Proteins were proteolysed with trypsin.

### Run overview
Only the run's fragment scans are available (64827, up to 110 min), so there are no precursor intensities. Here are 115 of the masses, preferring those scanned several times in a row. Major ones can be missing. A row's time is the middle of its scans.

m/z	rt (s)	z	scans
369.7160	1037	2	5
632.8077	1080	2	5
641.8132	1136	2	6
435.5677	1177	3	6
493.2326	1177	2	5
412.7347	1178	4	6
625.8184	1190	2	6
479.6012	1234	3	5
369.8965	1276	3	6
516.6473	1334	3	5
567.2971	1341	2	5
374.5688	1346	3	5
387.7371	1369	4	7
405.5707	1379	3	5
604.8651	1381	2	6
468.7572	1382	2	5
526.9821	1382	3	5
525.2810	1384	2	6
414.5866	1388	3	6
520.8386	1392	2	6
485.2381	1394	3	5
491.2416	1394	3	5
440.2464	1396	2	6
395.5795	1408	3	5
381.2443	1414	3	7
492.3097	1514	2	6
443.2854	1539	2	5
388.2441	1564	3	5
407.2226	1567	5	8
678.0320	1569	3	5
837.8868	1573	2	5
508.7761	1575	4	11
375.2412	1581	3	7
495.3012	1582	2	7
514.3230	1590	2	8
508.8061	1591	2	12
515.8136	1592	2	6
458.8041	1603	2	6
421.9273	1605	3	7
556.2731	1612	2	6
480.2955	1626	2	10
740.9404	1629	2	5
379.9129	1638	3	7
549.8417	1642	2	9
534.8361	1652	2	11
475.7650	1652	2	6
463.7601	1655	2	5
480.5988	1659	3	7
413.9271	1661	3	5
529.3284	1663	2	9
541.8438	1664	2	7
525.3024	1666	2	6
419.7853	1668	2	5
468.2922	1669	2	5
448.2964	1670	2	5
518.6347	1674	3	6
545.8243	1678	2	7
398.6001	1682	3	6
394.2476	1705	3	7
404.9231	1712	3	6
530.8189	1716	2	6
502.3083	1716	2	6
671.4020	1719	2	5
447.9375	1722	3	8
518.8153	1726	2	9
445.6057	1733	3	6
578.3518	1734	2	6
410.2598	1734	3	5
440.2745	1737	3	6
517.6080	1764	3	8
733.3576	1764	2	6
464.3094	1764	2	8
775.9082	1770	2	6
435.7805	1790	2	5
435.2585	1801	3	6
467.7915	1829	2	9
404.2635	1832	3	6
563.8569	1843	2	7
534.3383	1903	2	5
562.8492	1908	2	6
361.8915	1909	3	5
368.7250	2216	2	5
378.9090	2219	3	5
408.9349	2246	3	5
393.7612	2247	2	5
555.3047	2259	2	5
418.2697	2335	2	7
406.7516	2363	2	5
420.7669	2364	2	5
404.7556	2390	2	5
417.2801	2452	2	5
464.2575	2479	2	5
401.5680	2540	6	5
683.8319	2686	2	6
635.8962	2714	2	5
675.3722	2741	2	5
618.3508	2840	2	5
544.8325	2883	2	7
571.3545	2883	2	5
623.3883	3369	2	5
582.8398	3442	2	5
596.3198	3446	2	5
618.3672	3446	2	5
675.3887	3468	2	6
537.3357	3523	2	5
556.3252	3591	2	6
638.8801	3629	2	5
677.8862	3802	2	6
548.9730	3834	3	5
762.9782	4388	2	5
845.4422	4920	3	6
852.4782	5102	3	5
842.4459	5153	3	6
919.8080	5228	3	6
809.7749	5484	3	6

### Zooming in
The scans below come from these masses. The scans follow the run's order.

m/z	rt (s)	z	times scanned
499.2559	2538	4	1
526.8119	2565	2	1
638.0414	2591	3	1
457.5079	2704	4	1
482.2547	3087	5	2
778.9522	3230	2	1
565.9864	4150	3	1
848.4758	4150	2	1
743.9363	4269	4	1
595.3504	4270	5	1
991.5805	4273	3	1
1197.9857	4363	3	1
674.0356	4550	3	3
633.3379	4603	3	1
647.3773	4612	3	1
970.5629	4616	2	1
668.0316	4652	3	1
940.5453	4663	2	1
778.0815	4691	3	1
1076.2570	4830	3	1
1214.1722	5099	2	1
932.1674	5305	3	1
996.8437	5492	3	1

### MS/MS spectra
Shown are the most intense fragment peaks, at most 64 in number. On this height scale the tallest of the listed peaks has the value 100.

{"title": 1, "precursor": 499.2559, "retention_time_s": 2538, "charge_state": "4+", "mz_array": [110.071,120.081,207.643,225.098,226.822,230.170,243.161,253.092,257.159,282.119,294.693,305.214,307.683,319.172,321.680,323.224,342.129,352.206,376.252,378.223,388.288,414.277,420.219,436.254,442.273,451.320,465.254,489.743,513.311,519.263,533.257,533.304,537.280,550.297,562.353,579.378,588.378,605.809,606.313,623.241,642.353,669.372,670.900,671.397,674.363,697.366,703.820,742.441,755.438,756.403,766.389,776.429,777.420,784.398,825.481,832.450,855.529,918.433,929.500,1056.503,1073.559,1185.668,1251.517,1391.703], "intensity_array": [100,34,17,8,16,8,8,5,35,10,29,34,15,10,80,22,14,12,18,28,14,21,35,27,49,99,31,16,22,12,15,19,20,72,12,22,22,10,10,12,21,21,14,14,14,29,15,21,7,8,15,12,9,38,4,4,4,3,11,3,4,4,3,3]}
Ions assigned: y1 (451.320); y2 (588.378); y2^2+ (294.693); y3^2+ (352.206); y4 (832.450); y5 (929.500); y5^2+ (465.254); y7 (1073.559); y7^2+ (537.280); y8^2+ (605.809); b1 (436.254); b2 (550.297); b3 (697.366); b4 (784.398); b6^2+ (489.743); b7^2+ (533.257); b10^2+ (703.820); b4-H2O (766.389); a3 (669.372); a4 (756.403); SH internal (225.098); DH internal (253.092); SHG internal (282.119); PED internal (342.129); immonium H (110.071); immonium F (120.081); whole tag (305.214); y8^2+ iso1 (606.313)
Suggested sequence: (+304.21)-MNFSHGSPEDHK(+304.21) [99%]
Another precursor seems to contribute: (+304.21)-AHELYQK(+304.21), charge 3, m/z 499.63; its peaks: b2 (513.311); y2 (579.378); b3 (642.353); y3 (742.441); b4 (755.438); y4 (855.529)

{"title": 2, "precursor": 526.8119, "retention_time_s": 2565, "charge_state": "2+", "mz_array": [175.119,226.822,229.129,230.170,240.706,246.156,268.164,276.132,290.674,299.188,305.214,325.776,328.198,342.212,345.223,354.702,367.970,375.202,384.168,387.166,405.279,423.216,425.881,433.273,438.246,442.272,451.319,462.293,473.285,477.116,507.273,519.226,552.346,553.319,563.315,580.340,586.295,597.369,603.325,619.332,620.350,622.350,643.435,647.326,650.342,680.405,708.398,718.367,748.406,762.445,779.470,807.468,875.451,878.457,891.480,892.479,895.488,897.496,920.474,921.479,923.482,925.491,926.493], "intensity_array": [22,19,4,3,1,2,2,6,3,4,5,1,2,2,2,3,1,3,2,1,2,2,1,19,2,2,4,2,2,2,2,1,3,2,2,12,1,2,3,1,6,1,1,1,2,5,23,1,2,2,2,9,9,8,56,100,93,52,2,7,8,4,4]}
Ions assigned: y1 (175.119); y2 (246.156); y3 (345.223); y6 (620.350); b1 (433.273); b4 (708.398); b5 (807.468); y2-NH3 (229.129); y3-NH3 (328.198); y6-NH3 (603.325); a1 (405.279); a4 (680.405); a5 (779.470); whole tag (305.214)
Suggested sequence: (+304.21)-QGAFVAR [90%]

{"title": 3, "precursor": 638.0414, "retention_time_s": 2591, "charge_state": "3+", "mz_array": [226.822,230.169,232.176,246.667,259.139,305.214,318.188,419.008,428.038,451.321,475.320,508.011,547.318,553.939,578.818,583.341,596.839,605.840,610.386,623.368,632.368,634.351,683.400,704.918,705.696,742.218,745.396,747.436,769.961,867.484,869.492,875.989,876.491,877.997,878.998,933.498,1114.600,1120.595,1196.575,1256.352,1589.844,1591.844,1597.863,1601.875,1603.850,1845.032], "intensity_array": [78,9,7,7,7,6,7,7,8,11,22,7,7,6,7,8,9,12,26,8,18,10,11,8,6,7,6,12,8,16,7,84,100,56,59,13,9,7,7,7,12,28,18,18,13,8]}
Ions assigned: y6 (634.351); y7 (747.436); y8 (876.491); y9 (933.498); b2 (547.318); b5^2+ (583.341); b7^2+ (683.400); b11^2+ (869.492); y2-NH3 (259.139); parent-NH3^3+ (632.368); whole tag (305.214)
Suggested sequence: (+304.21)-NQK(+304.21)GELSATVTR [99%]

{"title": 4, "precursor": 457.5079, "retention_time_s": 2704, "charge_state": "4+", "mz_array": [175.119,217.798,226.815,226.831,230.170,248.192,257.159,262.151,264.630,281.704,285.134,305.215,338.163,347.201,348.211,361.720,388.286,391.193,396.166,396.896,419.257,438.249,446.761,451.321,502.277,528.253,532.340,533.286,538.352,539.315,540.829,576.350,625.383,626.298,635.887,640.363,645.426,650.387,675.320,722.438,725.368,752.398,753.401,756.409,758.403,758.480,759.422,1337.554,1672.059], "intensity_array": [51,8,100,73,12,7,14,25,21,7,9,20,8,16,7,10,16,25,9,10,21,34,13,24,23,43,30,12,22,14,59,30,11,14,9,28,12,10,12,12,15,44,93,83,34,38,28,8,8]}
Ions assigned: y1 (175.119); y2 (262.151); y3 (391.193); y4 (528.253); y4^2+ (264.630); y5 (675.320); y5^2+ (338.163); b4^2+ (540.829); b5^2+ (576.350); whole tag (305.215)
Suggested sequence: (+304.21)-IK(+304.21)DDAFHESR isolated at M+1 [99%]

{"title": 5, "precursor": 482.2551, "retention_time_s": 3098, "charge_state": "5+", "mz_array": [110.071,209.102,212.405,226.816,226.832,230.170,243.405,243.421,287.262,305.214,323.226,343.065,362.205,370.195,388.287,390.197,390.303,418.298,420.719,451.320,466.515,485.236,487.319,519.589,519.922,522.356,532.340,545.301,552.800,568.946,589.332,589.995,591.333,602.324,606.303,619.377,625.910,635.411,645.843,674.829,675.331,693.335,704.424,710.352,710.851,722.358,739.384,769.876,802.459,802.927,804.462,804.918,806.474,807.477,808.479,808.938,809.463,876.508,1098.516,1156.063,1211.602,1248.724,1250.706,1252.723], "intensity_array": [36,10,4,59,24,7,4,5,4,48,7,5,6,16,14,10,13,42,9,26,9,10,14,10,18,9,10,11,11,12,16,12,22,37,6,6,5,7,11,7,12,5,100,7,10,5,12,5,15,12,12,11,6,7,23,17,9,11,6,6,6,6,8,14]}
Ions assigned: y4 (545.301); y5 (602.324); y6 (739.384); y6^2+ (370.195); y7^2+ (420.719); y8^2+ (485.236); y9 (1098.516); y10 (1211.602); y10^2+ (606.303); y11^2+ (674.829); y12^2+ (710.352); y13^3+ (519.589); b1 (418.298); b4 (704.424); y6-NH3 (722.358); y13-H2O^2+ (769.876); b2-H2O (487.319); a1 (390.303); immonium H (110.071); whole tag (305.214); y13^3+ iso1 (519.922); y11^2+ iso1 (675.331); y12^2+ iso1 (710.851)
Suggested sequence: (+304.21)-LSQAFHAHLEETHGQIER [99%]

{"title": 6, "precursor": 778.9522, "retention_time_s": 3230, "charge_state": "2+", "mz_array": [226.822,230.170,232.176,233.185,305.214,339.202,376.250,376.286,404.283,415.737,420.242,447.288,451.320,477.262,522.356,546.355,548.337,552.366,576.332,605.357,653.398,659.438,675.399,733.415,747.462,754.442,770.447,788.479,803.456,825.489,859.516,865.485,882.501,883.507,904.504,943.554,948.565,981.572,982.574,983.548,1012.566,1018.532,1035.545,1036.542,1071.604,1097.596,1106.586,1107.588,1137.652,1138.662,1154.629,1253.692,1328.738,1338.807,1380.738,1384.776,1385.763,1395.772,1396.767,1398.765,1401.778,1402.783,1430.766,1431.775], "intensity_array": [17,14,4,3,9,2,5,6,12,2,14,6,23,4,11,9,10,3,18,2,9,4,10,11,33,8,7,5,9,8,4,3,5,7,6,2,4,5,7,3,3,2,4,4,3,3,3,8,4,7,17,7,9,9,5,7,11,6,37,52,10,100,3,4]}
Ions assigned: y1 (451.320); y2 (522.356); y3 (653.398); y4 (754.442); y5 (882.501); y6 (981.572); y8 (1137.652); b1 (420.242); b2 (477.262); b3 (576.332); b4 (675.399); b5 (803.456); b6 (904.504); b7 (1035.545); b8 (1106.586); y5-NH3 (865.485); a3 (548.337); whole tag (305.214); b7 iso1 (1036.542)
Suggested sequence: (+304.21)-DGVVQTMAK(+304.21) [99%]

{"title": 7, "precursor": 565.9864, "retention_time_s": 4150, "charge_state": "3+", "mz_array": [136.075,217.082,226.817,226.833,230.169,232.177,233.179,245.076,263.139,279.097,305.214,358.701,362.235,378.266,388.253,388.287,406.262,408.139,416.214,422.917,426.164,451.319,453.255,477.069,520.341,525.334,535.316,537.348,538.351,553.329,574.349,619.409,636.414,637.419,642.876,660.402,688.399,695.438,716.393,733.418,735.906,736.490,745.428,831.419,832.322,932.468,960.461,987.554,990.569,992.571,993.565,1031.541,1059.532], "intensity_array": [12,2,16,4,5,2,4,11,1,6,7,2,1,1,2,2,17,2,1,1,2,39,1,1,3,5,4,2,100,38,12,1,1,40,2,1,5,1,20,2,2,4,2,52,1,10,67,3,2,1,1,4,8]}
Ions assigned: y1 (451.319); y2 (538.351); y3 (637.419); y4 (736.490); b1 (406.262); b2 (553.329); b3 (716.393); b4 (831.419); b5 (960.461); b6 (1059.532); y2-H2O (520.341); y3-H2O (619.409); b2-H2O (535.316); a1 (378.266); a2 (525.334); a3 (688.399); a5 (932.468); a6 (1031.541); DE-CO internal (217.082); DE internal (245.076); YD internal (279.097); YDE internal (408.139); FYD internal (426.164); immonium Y (136.075); whole tag (305.214)
Suggested sequence: (+304.21)-TFYDEVVSK(+304.21) [99%]

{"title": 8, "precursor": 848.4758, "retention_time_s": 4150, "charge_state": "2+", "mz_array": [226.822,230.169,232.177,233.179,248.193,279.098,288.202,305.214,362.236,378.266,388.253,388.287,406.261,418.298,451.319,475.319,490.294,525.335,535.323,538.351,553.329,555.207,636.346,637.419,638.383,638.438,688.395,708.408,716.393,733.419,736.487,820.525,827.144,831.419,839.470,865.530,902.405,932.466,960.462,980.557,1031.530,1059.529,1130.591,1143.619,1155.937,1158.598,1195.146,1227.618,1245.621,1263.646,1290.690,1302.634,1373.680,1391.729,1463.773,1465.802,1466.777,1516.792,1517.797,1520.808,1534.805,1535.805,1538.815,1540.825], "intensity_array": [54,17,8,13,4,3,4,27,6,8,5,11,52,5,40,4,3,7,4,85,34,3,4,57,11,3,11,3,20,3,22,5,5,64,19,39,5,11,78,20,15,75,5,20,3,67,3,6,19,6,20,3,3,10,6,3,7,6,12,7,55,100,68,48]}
Same neutral mass as scan 7, in a different charge state and at about the same time. Recurring here: scan 7's b3, b4, b5, b6, y1, y2, y3 and y4.
Ions assigned: y1 (451.319); y2 (538.351); y3 (637.419); y4 (736.487); y5 (865.530); y6 (980.557); y7 (1143.619); y8 (1290.690); b1 (406.261); b2 (553.329); b3 (716.393); b4 (831.419); b5 (960.462); b6 (1059.529); b7 (1158.598); b8 (1245.621); b2-H2O (535.323); b8-H2O (1227.618); a1 (378.266); a2 (525.335); a3 (688.395); a5 (932.466); a6 (1031.530); parent-H2O^2+ (839.470); YD internal (279.098); FYDE internal (555.207); whole tag (305.214)
Suggested sequence: (+304.21)-TFYDEVVSK(+304.21) [99%]

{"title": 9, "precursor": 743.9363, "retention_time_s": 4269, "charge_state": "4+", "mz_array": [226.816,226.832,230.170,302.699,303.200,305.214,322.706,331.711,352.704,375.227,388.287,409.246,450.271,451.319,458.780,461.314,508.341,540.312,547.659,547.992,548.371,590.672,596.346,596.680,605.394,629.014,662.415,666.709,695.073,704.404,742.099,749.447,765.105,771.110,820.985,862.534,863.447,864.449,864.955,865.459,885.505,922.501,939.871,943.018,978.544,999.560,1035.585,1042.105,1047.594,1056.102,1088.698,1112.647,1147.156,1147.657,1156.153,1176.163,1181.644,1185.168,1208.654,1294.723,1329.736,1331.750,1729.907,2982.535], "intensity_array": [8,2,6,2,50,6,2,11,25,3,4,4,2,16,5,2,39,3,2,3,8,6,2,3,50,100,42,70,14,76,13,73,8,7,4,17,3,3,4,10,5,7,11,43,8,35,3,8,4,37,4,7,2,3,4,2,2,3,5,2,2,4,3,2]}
Ions assigned: y1 (451.319); y2 (508.341); y3 (605.394); y3^2+ (303.200); y4 (662.415); y4^2+ (331.711); y5 (749.447); y5^2+ (375.227); y6 (862.534); y8 (1088.698); b1 (461.314); b3 (704.404); b3^2+ (352.704); b4^2+ (409.246); b5^2+ (458.780); b6^2+ (540.312); b7 (1208.654); b8^2+ (820.985); b8^3+ (547.659); b9^2+ (885.505); b9^3+ (590.672); b10^2+ (943.018); b10^3+ (629.014); b11^2+ (999.560); b11^3+ (666.709); b12^2+ (1056.102); b13^2+ (1112.647); b13^3+ (742.099); b14^2+ (1156.153); b14^3+ (771.110); b5-NH3^2+ (450.271); b12-NH3^2+ (1047.594); b14-H2O^2+ (1147.156); b14-NH3^2+ (1147.657); b15-NH3^2+ (1176.163); whole tag (305.214); b8^3+ iso1 (547.992)
Suggested sequence: (+304.21)-RQDLVYEK(+304.21)EDLLISGPGK(+304.21) [99%]

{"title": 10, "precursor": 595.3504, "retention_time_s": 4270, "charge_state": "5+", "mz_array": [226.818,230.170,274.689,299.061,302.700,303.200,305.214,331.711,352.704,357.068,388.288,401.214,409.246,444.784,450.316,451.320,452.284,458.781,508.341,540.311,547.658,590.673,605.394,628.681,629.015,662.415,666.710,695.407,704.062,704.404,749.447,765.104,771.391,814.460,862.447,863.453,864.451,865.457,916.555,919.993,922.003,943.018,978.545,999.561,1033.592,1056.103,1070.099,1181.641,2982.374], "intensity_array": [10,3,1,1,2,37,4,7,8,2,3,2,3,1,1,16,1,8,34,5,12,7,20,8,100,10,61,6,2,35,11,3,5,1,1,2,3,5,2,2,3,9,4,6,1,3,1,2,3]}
Same neutral mass as scan 9, in a different charge state and at about the same time. Recurring here: that scan's b12^2+, y1, y2, y3, y3^2+, y4, y4^2+ and y5.
Ions assigned: y1 (451.320); y2 (508.341); y3 (605.394); y3^2+ (303.200); y4 (662.415); y4^2+ (331.711); y5 (749.447); b3 (704.404); b3^2+ (352.704); b4^2+ (409.246); b5 (916.555); b5^2+ (458.781); b6^2+ (540.311); b8^3+ (547.658); b9^3+ (590.673); b10^2+ (943.018); b10^3+ (629.015); b11^2+ (999.561); b11^3+ (666.710); b12^2+ (1056.103); whole tag (305.214)
Suggested sequence: (+304.21)-RQDLVYEK(+304.21)EDLLISGPGK(+304.21) [99%]

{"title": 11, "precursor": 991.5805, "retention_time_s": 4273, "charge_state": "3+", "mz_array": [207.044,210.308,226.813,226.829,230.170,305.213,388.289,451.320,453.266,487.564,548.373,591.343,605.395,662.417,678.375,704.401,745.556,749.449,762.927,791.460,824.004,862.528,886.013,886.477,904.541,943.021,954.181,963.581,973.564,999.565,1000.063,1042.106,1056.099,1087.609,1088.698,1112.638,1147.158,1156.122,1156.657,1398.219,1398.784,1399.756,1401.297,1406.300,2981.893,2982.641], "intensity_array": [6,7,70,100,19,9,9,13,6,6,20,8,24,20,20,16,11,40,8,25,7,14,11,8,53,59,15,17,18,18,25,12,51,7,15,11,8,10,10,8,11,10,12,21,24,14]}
Same neutral mass as scan 9, in a different charge state and at about the same time. Shared peaks include that scan's b12^2+, b13^2+, y1, y3, y4, y5, y6 and y8.
Ions assigned: y1 (451.320); y3 (605.395); y4 (662.417); y5 (749.449); y6 (862.528); y8 (1088.698); b3 (704.401); b10^2+ (943.021); b11^2+ (999.565); b12^2+ (1056.099); b13^2+ (1112.638); b14-H2O^2+ (1147.158); whole tag (305.213); b11^2+ iso1 (1000.063)
Suggested sequence: (+304.21)-RQDLVYEK(+304.21)EDLLISGPGK(+304.21) [90%]

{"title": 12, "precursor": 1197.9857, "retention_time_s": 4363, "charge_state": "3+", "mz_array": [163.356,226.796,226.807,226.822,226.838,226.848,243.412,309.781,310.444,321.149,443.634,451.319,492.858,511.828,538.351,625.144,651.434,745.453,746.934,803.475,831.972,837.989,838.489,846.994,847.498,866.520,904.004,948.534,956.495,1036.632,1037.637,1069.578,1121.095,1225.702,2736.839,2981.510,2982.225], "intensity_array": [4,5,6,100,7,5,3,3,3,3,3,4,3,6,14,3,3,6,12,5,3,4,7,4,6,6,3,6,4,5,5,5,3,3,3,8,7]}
Ions assigned: y1 (451.319); y2 (538.351); y3 (651.434); y5 (866.520); y7 (1036.632); b4^2+ (511.828); b8^2+ (746.934); b9^2+ (803.475); b10^2+ (846.994); b10-H2O^2+ (837.989); b11-NH3^2+ (904.004); b10-H2O^2+ iso1 (838.489); b10^2+ iso1 (847.498); y7 iso1 (1037.637)
Suggested sequence: (+304.21)-K(+304.21)VADLNNEISMASEEQSTGISQISK(+304.21) [90%]

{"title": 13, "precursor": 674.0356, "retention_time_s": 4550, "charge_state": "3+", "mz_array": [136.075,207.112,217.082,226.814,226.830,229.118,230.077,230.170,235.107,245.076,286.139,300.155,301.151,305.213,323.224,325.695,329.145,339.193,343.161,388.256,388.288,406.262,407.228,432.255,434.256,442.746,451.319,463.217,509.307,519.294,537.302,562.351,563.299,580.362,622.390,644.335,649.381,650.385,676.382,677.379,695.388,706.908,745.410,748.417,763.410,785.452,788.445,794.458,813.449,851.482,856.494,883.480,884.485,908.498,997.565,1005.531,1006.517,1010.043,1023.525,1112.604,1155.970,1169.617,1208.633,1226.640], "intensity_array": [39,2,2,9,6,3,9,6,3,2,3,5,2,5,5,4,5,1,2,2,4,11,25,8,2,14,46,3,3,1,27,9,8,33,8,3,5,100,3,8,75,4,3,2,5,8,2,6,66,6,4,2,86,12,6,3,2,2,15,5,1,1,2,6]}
Ions assigned: y1 (451.319); y2 (580.362); y3 (695.388); y4 (794.458); y5 (851.482); y6 (908.498); y7 (1023.525); b1 (406.262); b2 (537.302); b3 (650.385); b4 (813.449); b5 (884.485); b6 (997.565); b7 (1112.604); b8 (1169.617); b9 (1226.640); y2-H2O (562.351); y3-H2O (677.379); y3-H2O^2+ (339.193); b2-H2O (519.294); b9-H2O (1208.633); a2 (509.307); a3 (622.390); a4 (785.452); a5 (856.494); YA-CO internal (207.112); DE-CO internal (217.082); IN(+0.98) internal (229.118); N(+0.98)GG internal (230.077); YA internal (235.107); DE internal (245.076); IN(+0.98)G internal (286.139); AIN(+0.98) internal (300.155); N(+0.98)GGV internal (329.145); IN(+0.98)GG internal (343.161); YAIN(+0.98) internal (463.217); immonium Y (136.075); whole tag (305.213)
Suggested sequence: (+304.21)-TMLYAIN(+0.98)GGVDEK(+304.21) [99%]

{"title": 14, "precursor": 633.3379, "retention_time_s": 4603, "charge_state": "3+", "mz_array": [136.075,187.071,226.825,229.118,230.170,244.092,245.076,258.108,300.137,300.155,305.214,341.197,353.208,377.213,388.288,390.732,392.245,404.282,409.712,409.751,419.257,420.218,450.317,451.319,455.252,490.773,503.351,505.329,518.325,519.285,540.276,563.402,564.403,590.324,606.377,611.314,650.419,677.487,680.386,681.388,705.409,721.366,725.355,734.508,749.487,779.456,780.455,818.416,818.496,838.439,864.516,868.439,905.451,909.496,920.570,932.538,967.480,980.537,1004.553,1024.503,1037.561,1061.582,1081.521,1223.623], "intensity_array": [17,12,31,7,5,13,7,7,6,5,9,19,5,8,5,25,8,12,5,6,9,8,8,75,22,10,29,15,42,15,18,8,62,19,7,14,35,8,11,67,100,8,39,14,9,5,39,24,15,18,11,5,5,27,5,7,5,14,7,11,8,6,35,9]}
Ions assigned: y4 (420.218); y5 (519.285); y6 (590.324); y7 (721.366); y8 (818.416); y8^2+ (409.712); y9 (905.451); b1 (404.282); b2 (503.351); b3 (650.419); b4 (749.487); b5 (864.516); whole tag (305.214)
Suggested sequence: (+304.21)-VVFVDESPMAVASSR [99%]
Another precursor seems to contribute: (+304.21)-NVYVEAGEGLLK(+304.21), charge 3, m/z 634.04; its peaks: y1 (451.319); b2 (518.325); y2 (564.403); y3 (677.487); b3 (681.388); y4 (734.508); b4 (780.455); b5 (909.496); y6 (920.570); b6 (980.537); b7 (1037.561); b9 (1223.623)

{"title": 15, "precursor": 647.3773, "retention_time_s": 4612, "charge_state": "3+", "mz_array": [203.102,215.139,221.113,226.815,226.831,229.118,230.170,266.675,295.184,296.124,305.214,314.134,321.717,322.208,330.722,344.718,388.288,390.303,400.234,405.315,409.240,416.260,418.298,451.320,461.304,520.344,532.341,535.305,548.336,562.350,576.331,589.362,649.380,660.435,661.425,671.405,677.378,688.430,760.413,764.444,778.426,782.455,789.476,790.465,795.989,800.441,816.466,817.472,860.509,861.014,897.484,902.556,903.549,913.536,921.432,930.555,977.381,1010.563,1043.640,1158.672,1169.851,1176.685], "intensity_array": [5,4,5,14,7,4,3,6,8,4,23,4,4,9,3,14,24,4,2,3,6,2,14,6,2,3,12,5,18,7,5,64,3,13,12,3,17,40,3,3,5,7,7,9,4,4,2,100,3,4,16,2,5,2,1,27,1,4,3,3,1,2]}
Ions assigned: y2 (221.113); y4 (782.455); y5 (897.484); y6 (1010.563); b1 (418.298); b2 (532.341); b3 (589.362); b4 (688.430); b5 (817.472); b6 (930.555); b7 (1043.640); b8 (1158.672); b9^2+ (795.989); b10^2+ (860.509); y2-H2O (203.102); y4-H2O (764.444); b4-NH3 (671.405); b5-NH3 (800.441); b6-NH3 (913.536); a1 (390.303); a4 (660.435); a5 (789.476); a6 (902.556); VE internal (229.118); DK(+304.21)-CO internal (520.344); DK(+304.21) internal (548.336); K(+304.21)E internal (562.350); DK(+304.21)E internal (677.378); DK(+304.21)ET internal (778.426); LDK(+304.21)E internal (790.465); whole tag (305.214); b10^2+ iso1 (861.014)
Suggested sequence: (+304.21)-LNGVELLDK(+304.21)ETT [99%]

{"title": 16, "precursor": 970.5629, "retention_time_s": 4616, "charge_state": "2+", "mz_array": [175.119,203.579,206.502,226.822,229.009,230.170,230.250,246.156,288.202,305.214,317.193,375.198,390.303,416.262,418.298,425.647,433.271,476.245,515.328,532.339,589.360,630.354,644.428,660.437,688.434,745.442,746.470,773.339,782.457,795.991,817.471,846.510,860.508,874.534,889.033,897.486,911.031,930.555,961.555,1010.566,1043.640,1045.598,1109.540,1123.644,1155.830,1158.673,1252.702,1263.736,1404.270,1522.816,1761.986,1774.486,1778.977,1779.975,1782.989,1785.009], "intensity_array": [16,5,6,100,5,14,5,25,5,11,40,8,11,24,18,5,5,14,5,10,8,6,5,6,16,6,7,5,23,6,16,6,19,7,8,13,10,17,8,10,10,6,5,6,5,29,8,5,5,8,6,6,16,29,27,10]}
The same neutral mass as scan 15, in a different charge state and at about the same time. The peaks in common include that scan's b6, b7, b8, b9^2+, b10^2+, y4, y5 and y6.
Ions assigned: y4 (782.457); y5 (897.486); y6 (1010.566); y7 (1123.644); y8 (1252.702); y11 (1522.816); b1 (418.298); b2 (532.339); b3 (589.360); b4 (688.434); b5 (817.471); b6 (930.555); b7 (1043.640); b8 (1158.673); b9^2+ (795.991); b10^2+ (860.508); b11^2+ (911.031); a1 (390.303); a4 (660.437); parent-H2O^2+ (961.555); whole tag (305.214)
Suggested sequence: (+304.21)-LNGVELLDK(+304.21)ETT [99%]

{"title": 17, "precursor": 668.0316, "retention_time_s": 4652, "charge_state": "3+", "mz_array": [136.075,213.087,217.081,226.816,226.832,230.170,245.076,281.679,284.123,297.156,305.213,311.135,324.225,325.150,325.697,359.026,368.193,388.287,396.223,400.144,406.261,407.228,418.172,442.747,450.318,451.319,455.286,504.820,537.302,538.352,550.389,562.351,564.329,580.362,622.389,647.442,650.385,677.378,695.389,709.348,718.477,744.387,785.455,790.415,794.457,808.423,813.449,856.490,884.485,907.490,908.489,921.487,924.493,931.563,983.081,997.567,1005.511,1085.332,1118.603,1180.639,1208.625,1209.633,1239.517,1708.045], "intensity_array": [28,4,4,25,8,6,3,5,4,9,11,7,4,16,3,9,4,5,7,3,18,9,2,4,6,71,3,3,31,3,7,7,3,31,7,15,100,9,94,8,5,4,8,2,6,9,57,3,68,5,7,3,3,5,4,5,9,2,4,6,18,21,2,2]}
Against scan 13, this peptide measures about 18.01 Da lighter. Recurring here: scan 13's b3, b4, b5, b6, y1, y2, y3 and y4. Shifted by that mass: scan 13's b9 to 1208.625, y7 to 1005.511.
Ions assigned: y1 (451.319); y2 (580.362); y3 (695.389); y4 (794.457); y7 (1005.511); y8 (1118.603); b1 (406.261); b2 (537.302); b3 (650.385); b4 (813.449); b5 (884.485); b6 (997.567); b9 (1208.625); y2-H2O (562.351); y2-H2O^2+ (281.679); y3-H2O (677.378); a3 (622.389); a4 (785.455); a5 (856.490); a9 (1180.639); DE-CO internal (217.081); DE internal (245.076); N(-17.03)GGV internal (311.135); IN(-17.03)GG internal (325.150); immonium Y (136.075); whole tag (305.213); b9 iso1 (1209.633)
Suggested sequence: (+304.21)-TMLYAIN(-17.03)GGVDEK(+304.21) [75%] or none of these [25%]

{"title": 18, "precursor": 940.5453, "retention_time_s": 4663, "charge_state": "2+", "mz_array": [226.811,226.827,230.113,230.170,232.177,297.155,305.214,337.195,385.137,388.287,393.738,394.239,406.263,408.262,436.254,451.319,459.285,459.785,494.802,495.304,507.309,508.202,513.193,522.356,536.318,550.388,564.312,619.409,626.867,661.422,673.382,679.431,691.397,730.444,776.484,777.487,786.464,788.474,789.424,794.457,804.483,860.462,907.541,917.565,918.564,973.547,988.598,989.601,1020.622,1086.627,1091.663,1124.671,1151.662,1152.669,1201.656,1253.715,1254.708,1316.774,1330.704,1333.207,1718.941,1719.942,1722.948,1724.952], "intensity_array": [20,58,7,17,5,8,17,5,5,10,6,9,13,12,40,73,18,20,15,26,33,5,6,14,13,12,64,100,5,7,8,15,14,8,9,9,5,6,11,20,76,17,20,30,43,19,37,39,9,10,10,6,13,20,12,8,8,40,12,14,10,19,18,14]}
Ions assigned: y1 (451.319); y2 (550.388); y3 (679.431); y4 (794.457); y5 (907.541); y6 (1020.622); y7 (1091.663); y9 (1316.774); b1 (436.254); b2 (564.312); b4 (789.424); b5 (860.462); b6 (973.547); b7 (1086.627); b8 (1201.656); b9 (1330.704); y3-H2O (661.422); a1 (408.262); a2 (536.318); PQA internal (297.155); whole tag (305.214)
Suggested sequence: (+304.21)-MQPQAIIDEVK(+304.21) [99%]

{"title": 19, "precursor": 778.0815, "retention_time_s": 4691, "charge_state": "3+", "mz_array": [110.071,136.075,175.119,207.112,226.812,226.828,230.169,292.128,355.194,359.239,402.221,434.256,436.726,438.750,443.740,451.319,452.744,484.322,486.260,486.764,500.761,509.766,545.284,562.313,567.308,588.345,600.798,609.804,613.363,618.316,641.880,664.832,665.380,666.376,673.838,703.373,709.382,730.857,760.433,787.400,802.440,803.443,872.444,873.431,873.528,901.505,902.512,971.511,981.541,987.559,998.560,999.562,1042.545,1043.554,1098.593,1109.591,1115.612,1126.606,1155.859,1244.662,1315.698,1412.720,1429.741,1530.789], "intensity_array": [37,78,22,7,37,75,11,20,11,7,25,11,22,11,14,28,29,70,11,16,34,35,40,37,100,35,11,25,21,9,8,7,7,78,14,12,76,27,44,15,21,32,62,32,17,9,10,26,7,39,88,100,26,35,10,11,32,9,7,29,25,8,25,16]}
Ions assigned: y1 (175.119); y3 (359.239); y5 (588.345); y6 (703.373); y7 (802.440); y8 (901.505); y9 (998.560); b1 (434.256); b2 (562.313); b3 (709.382); b4 (872.444); b5 (971.511); b6 (1042.545); y9-NH3 (981.541); y10-NH3 (1109.591); b2-NH3 (545.284); b9-H2O (1412.720); immonium Y (136.075); y7 iso1 (803.443); y8 iso1 (902.512); y9 iso1 (999.562); b6 iso1 (1043.554)
Suggested sequence: (+304.21)-EQFYVAYQPVVDTQALR isolated at M+1 [99%]

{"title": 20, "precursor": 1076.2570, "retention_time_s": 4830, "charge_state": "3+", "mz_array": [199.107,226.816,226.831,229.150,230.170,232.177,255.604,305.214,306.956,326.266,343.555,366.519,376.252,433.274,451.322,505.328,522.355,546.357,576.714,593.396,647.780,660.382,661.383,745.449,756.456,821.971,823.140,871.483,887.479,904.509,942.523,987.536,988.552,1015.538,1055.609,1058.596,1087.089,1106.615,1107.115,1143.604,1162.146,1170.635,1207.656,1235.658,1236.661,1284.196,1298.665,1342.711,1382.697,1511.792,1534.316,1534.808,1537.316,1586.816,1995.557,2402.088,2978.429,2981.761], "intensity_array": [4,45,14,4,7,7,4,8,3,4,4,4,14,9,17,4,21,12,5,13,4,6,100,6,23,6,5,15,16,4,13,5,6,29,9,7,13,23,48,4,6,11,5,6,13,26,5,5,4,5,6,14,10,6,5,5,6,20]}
Ions assigned: y1 (451.322); y2 (522.355); y3 (593.396); y4 (756.456); y5 (871.483); y6 (942.523); y7 (1055.609); y8 (1170.635); y14^2+ (1106.615); b1 (376.252); b2 (433.274); b3 (546.357); b4 (661.383); b6 (887.479); b7 (1015.538); y2-NH3 (505.328); whole tag (305.214); y14^2+ iso1 (1107.115)
Suggested sequence: (+304.21)-AGLDPEQPPK(+304.21)TWQDLADYAAK(+304.21) [99%]

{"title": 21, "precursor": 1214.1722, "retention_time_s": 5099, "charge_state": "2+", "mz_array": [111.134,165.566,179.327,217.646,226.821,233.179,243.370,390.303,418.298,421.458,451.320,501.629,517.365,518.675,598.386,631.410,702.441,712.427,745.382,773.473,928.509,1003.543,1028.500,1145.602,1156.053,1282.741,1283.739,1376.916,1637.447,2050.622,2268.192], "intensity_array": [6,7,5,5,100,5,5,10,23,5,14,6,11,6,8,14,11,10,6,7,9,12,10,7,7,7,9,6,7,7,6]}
Ions assigned: y1 (451.320); y2 (598.386); y3 (712.427); y5 (928.509); y9 (1282.741); b1 (418.298); b2 (517.365); b3 (631.410); b4 (702.441); b5 (773.473); b7 (1003.543); b9 (1145.602); a1 (390.303); y9 iso1 (1283.739)
Suggested sequence: (+304.21)-IVNAADDAAGLAISENFK(+304.21) [99%]

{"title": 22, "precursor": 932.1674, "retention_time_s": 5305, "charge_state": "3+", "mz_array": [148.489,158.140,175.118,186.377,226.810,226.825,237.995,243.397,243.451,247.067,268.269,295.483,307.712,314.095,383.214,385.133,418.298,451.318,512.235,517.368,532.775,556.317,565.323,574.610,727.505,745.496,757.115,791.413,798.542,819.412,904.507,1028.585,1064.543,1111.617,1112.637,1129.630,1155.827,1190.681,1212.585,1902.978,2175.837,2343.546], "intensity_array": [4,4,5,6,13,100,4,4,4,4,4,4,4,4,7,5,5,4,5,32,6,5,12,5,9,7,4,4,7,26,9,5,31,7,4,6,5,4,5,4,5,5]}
Ions assigned: y1 (175.118); y3 (383.214); y9 (1064.543); y9^2+ (532.775); b1 (418.298); b2 (517.368); b4 (727.505); b5 (798.542); b7 (1028.585); b8 (1129.630); b8-H2O (1111.617); PLADD internal (512.235)
Suggested sequence: (+304.21)-IVPLADDTILDLM(+15.99)PQVEIDAHR [90%]

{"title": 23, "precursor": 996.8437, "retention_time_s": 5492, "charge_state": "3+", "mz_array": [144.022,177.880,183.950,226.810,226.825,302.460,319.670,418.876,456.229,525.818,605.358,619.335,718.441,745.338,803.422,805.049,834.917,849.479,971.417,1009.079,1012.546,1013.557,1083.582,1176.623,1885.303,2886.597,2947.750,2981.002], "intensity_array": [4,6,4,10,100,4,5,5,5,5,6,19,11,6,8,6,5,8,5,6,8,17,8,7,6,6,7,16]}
Ions assigned: y3 (605.358); y4 (718.441); y5 (849.479); y6 (1012.546); y7 (1083.582); b4 (619.335); b6 (803.422); b8 (1013.557); b9 (1176.623)
Suggested sequence: (+304.21)-GEGAPSPIYEGEDSVIAYMLD(-18.01)GK(+304.21) [40%] or none of these [60%]

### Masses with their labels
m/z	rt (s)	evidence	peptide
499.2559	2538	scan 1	(+304.21)-MNFSHGSPEDHK(+304.21)
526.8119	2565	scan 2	(+304.21)-QGAFVAR
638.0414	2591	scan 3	(+304.21)-NQK(+304.21)GELSATVTR
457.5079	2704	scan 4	(+304.21)-IK(+304.21)DDAFHESR isolated at M+1
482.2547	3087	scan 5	(+304.21)-LSQAFHAHLEETHGQIER
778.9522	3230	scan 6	(+304.21)-DGVVQTMAK(+304.21)
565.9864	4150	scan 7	(+304.21)-TFYDEVVSK(+304.21)
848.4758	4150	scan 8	(+304.21)-TFYDEVVSK(+304.21)
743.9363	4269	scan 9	(+304.21)-RQDLVYEK(+304.21)EDLLISGPGK(+304.21)
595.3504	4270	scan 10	(+304.21)-RQDLVYEK(+304.21)EDLLISGPGK(+304.21)
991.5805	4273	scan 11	(+304.21)-RQDLVYEK(+304.21)EDLLISGPGK(+304.21)
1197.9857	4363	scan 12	(+304.21)-K(+304.21)VADLNNEISMASEEQSTGISQISK(+304.21)
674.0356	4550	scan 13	(+304.21)-TMLYAIN(+0.98)GGVDEK(+304.21)
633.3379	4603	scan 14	(+304.21)-VVFVDESPMAVASSR
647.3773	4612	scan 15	(+304.21)-LNGVELLDK(+304.21)ETT
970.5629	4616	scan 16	(+304.21)-LNGVELLDK(+304.21)ETT
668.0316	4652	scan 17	(+304.21)-TMLYAIN(-17.03)GGVDEK(+304.21) (uncertain)
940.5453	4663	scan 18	(+304.21)-MQPQAIIDEVK(+304.21)
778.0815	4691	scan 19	(+304.21)-EQFYVAYQPVVDTQALR isolated at M+1
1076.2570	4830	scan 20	(+304.21)-AGLDPEQPPK(+304.21)TWQDLADYAAK(+304.21)
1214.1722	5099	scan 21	(+304.21)-IVNAADDAAGLAISENFK(+304.21)
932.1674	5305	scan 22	(+304.21)-IVPLADDTILDLM(+15.99)PQVEIDAHR
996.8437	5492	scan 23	(+304.21)-GEGAPSPIYEGEDSVIAYMLD(-18.01)GK(+304.21) (only a guess)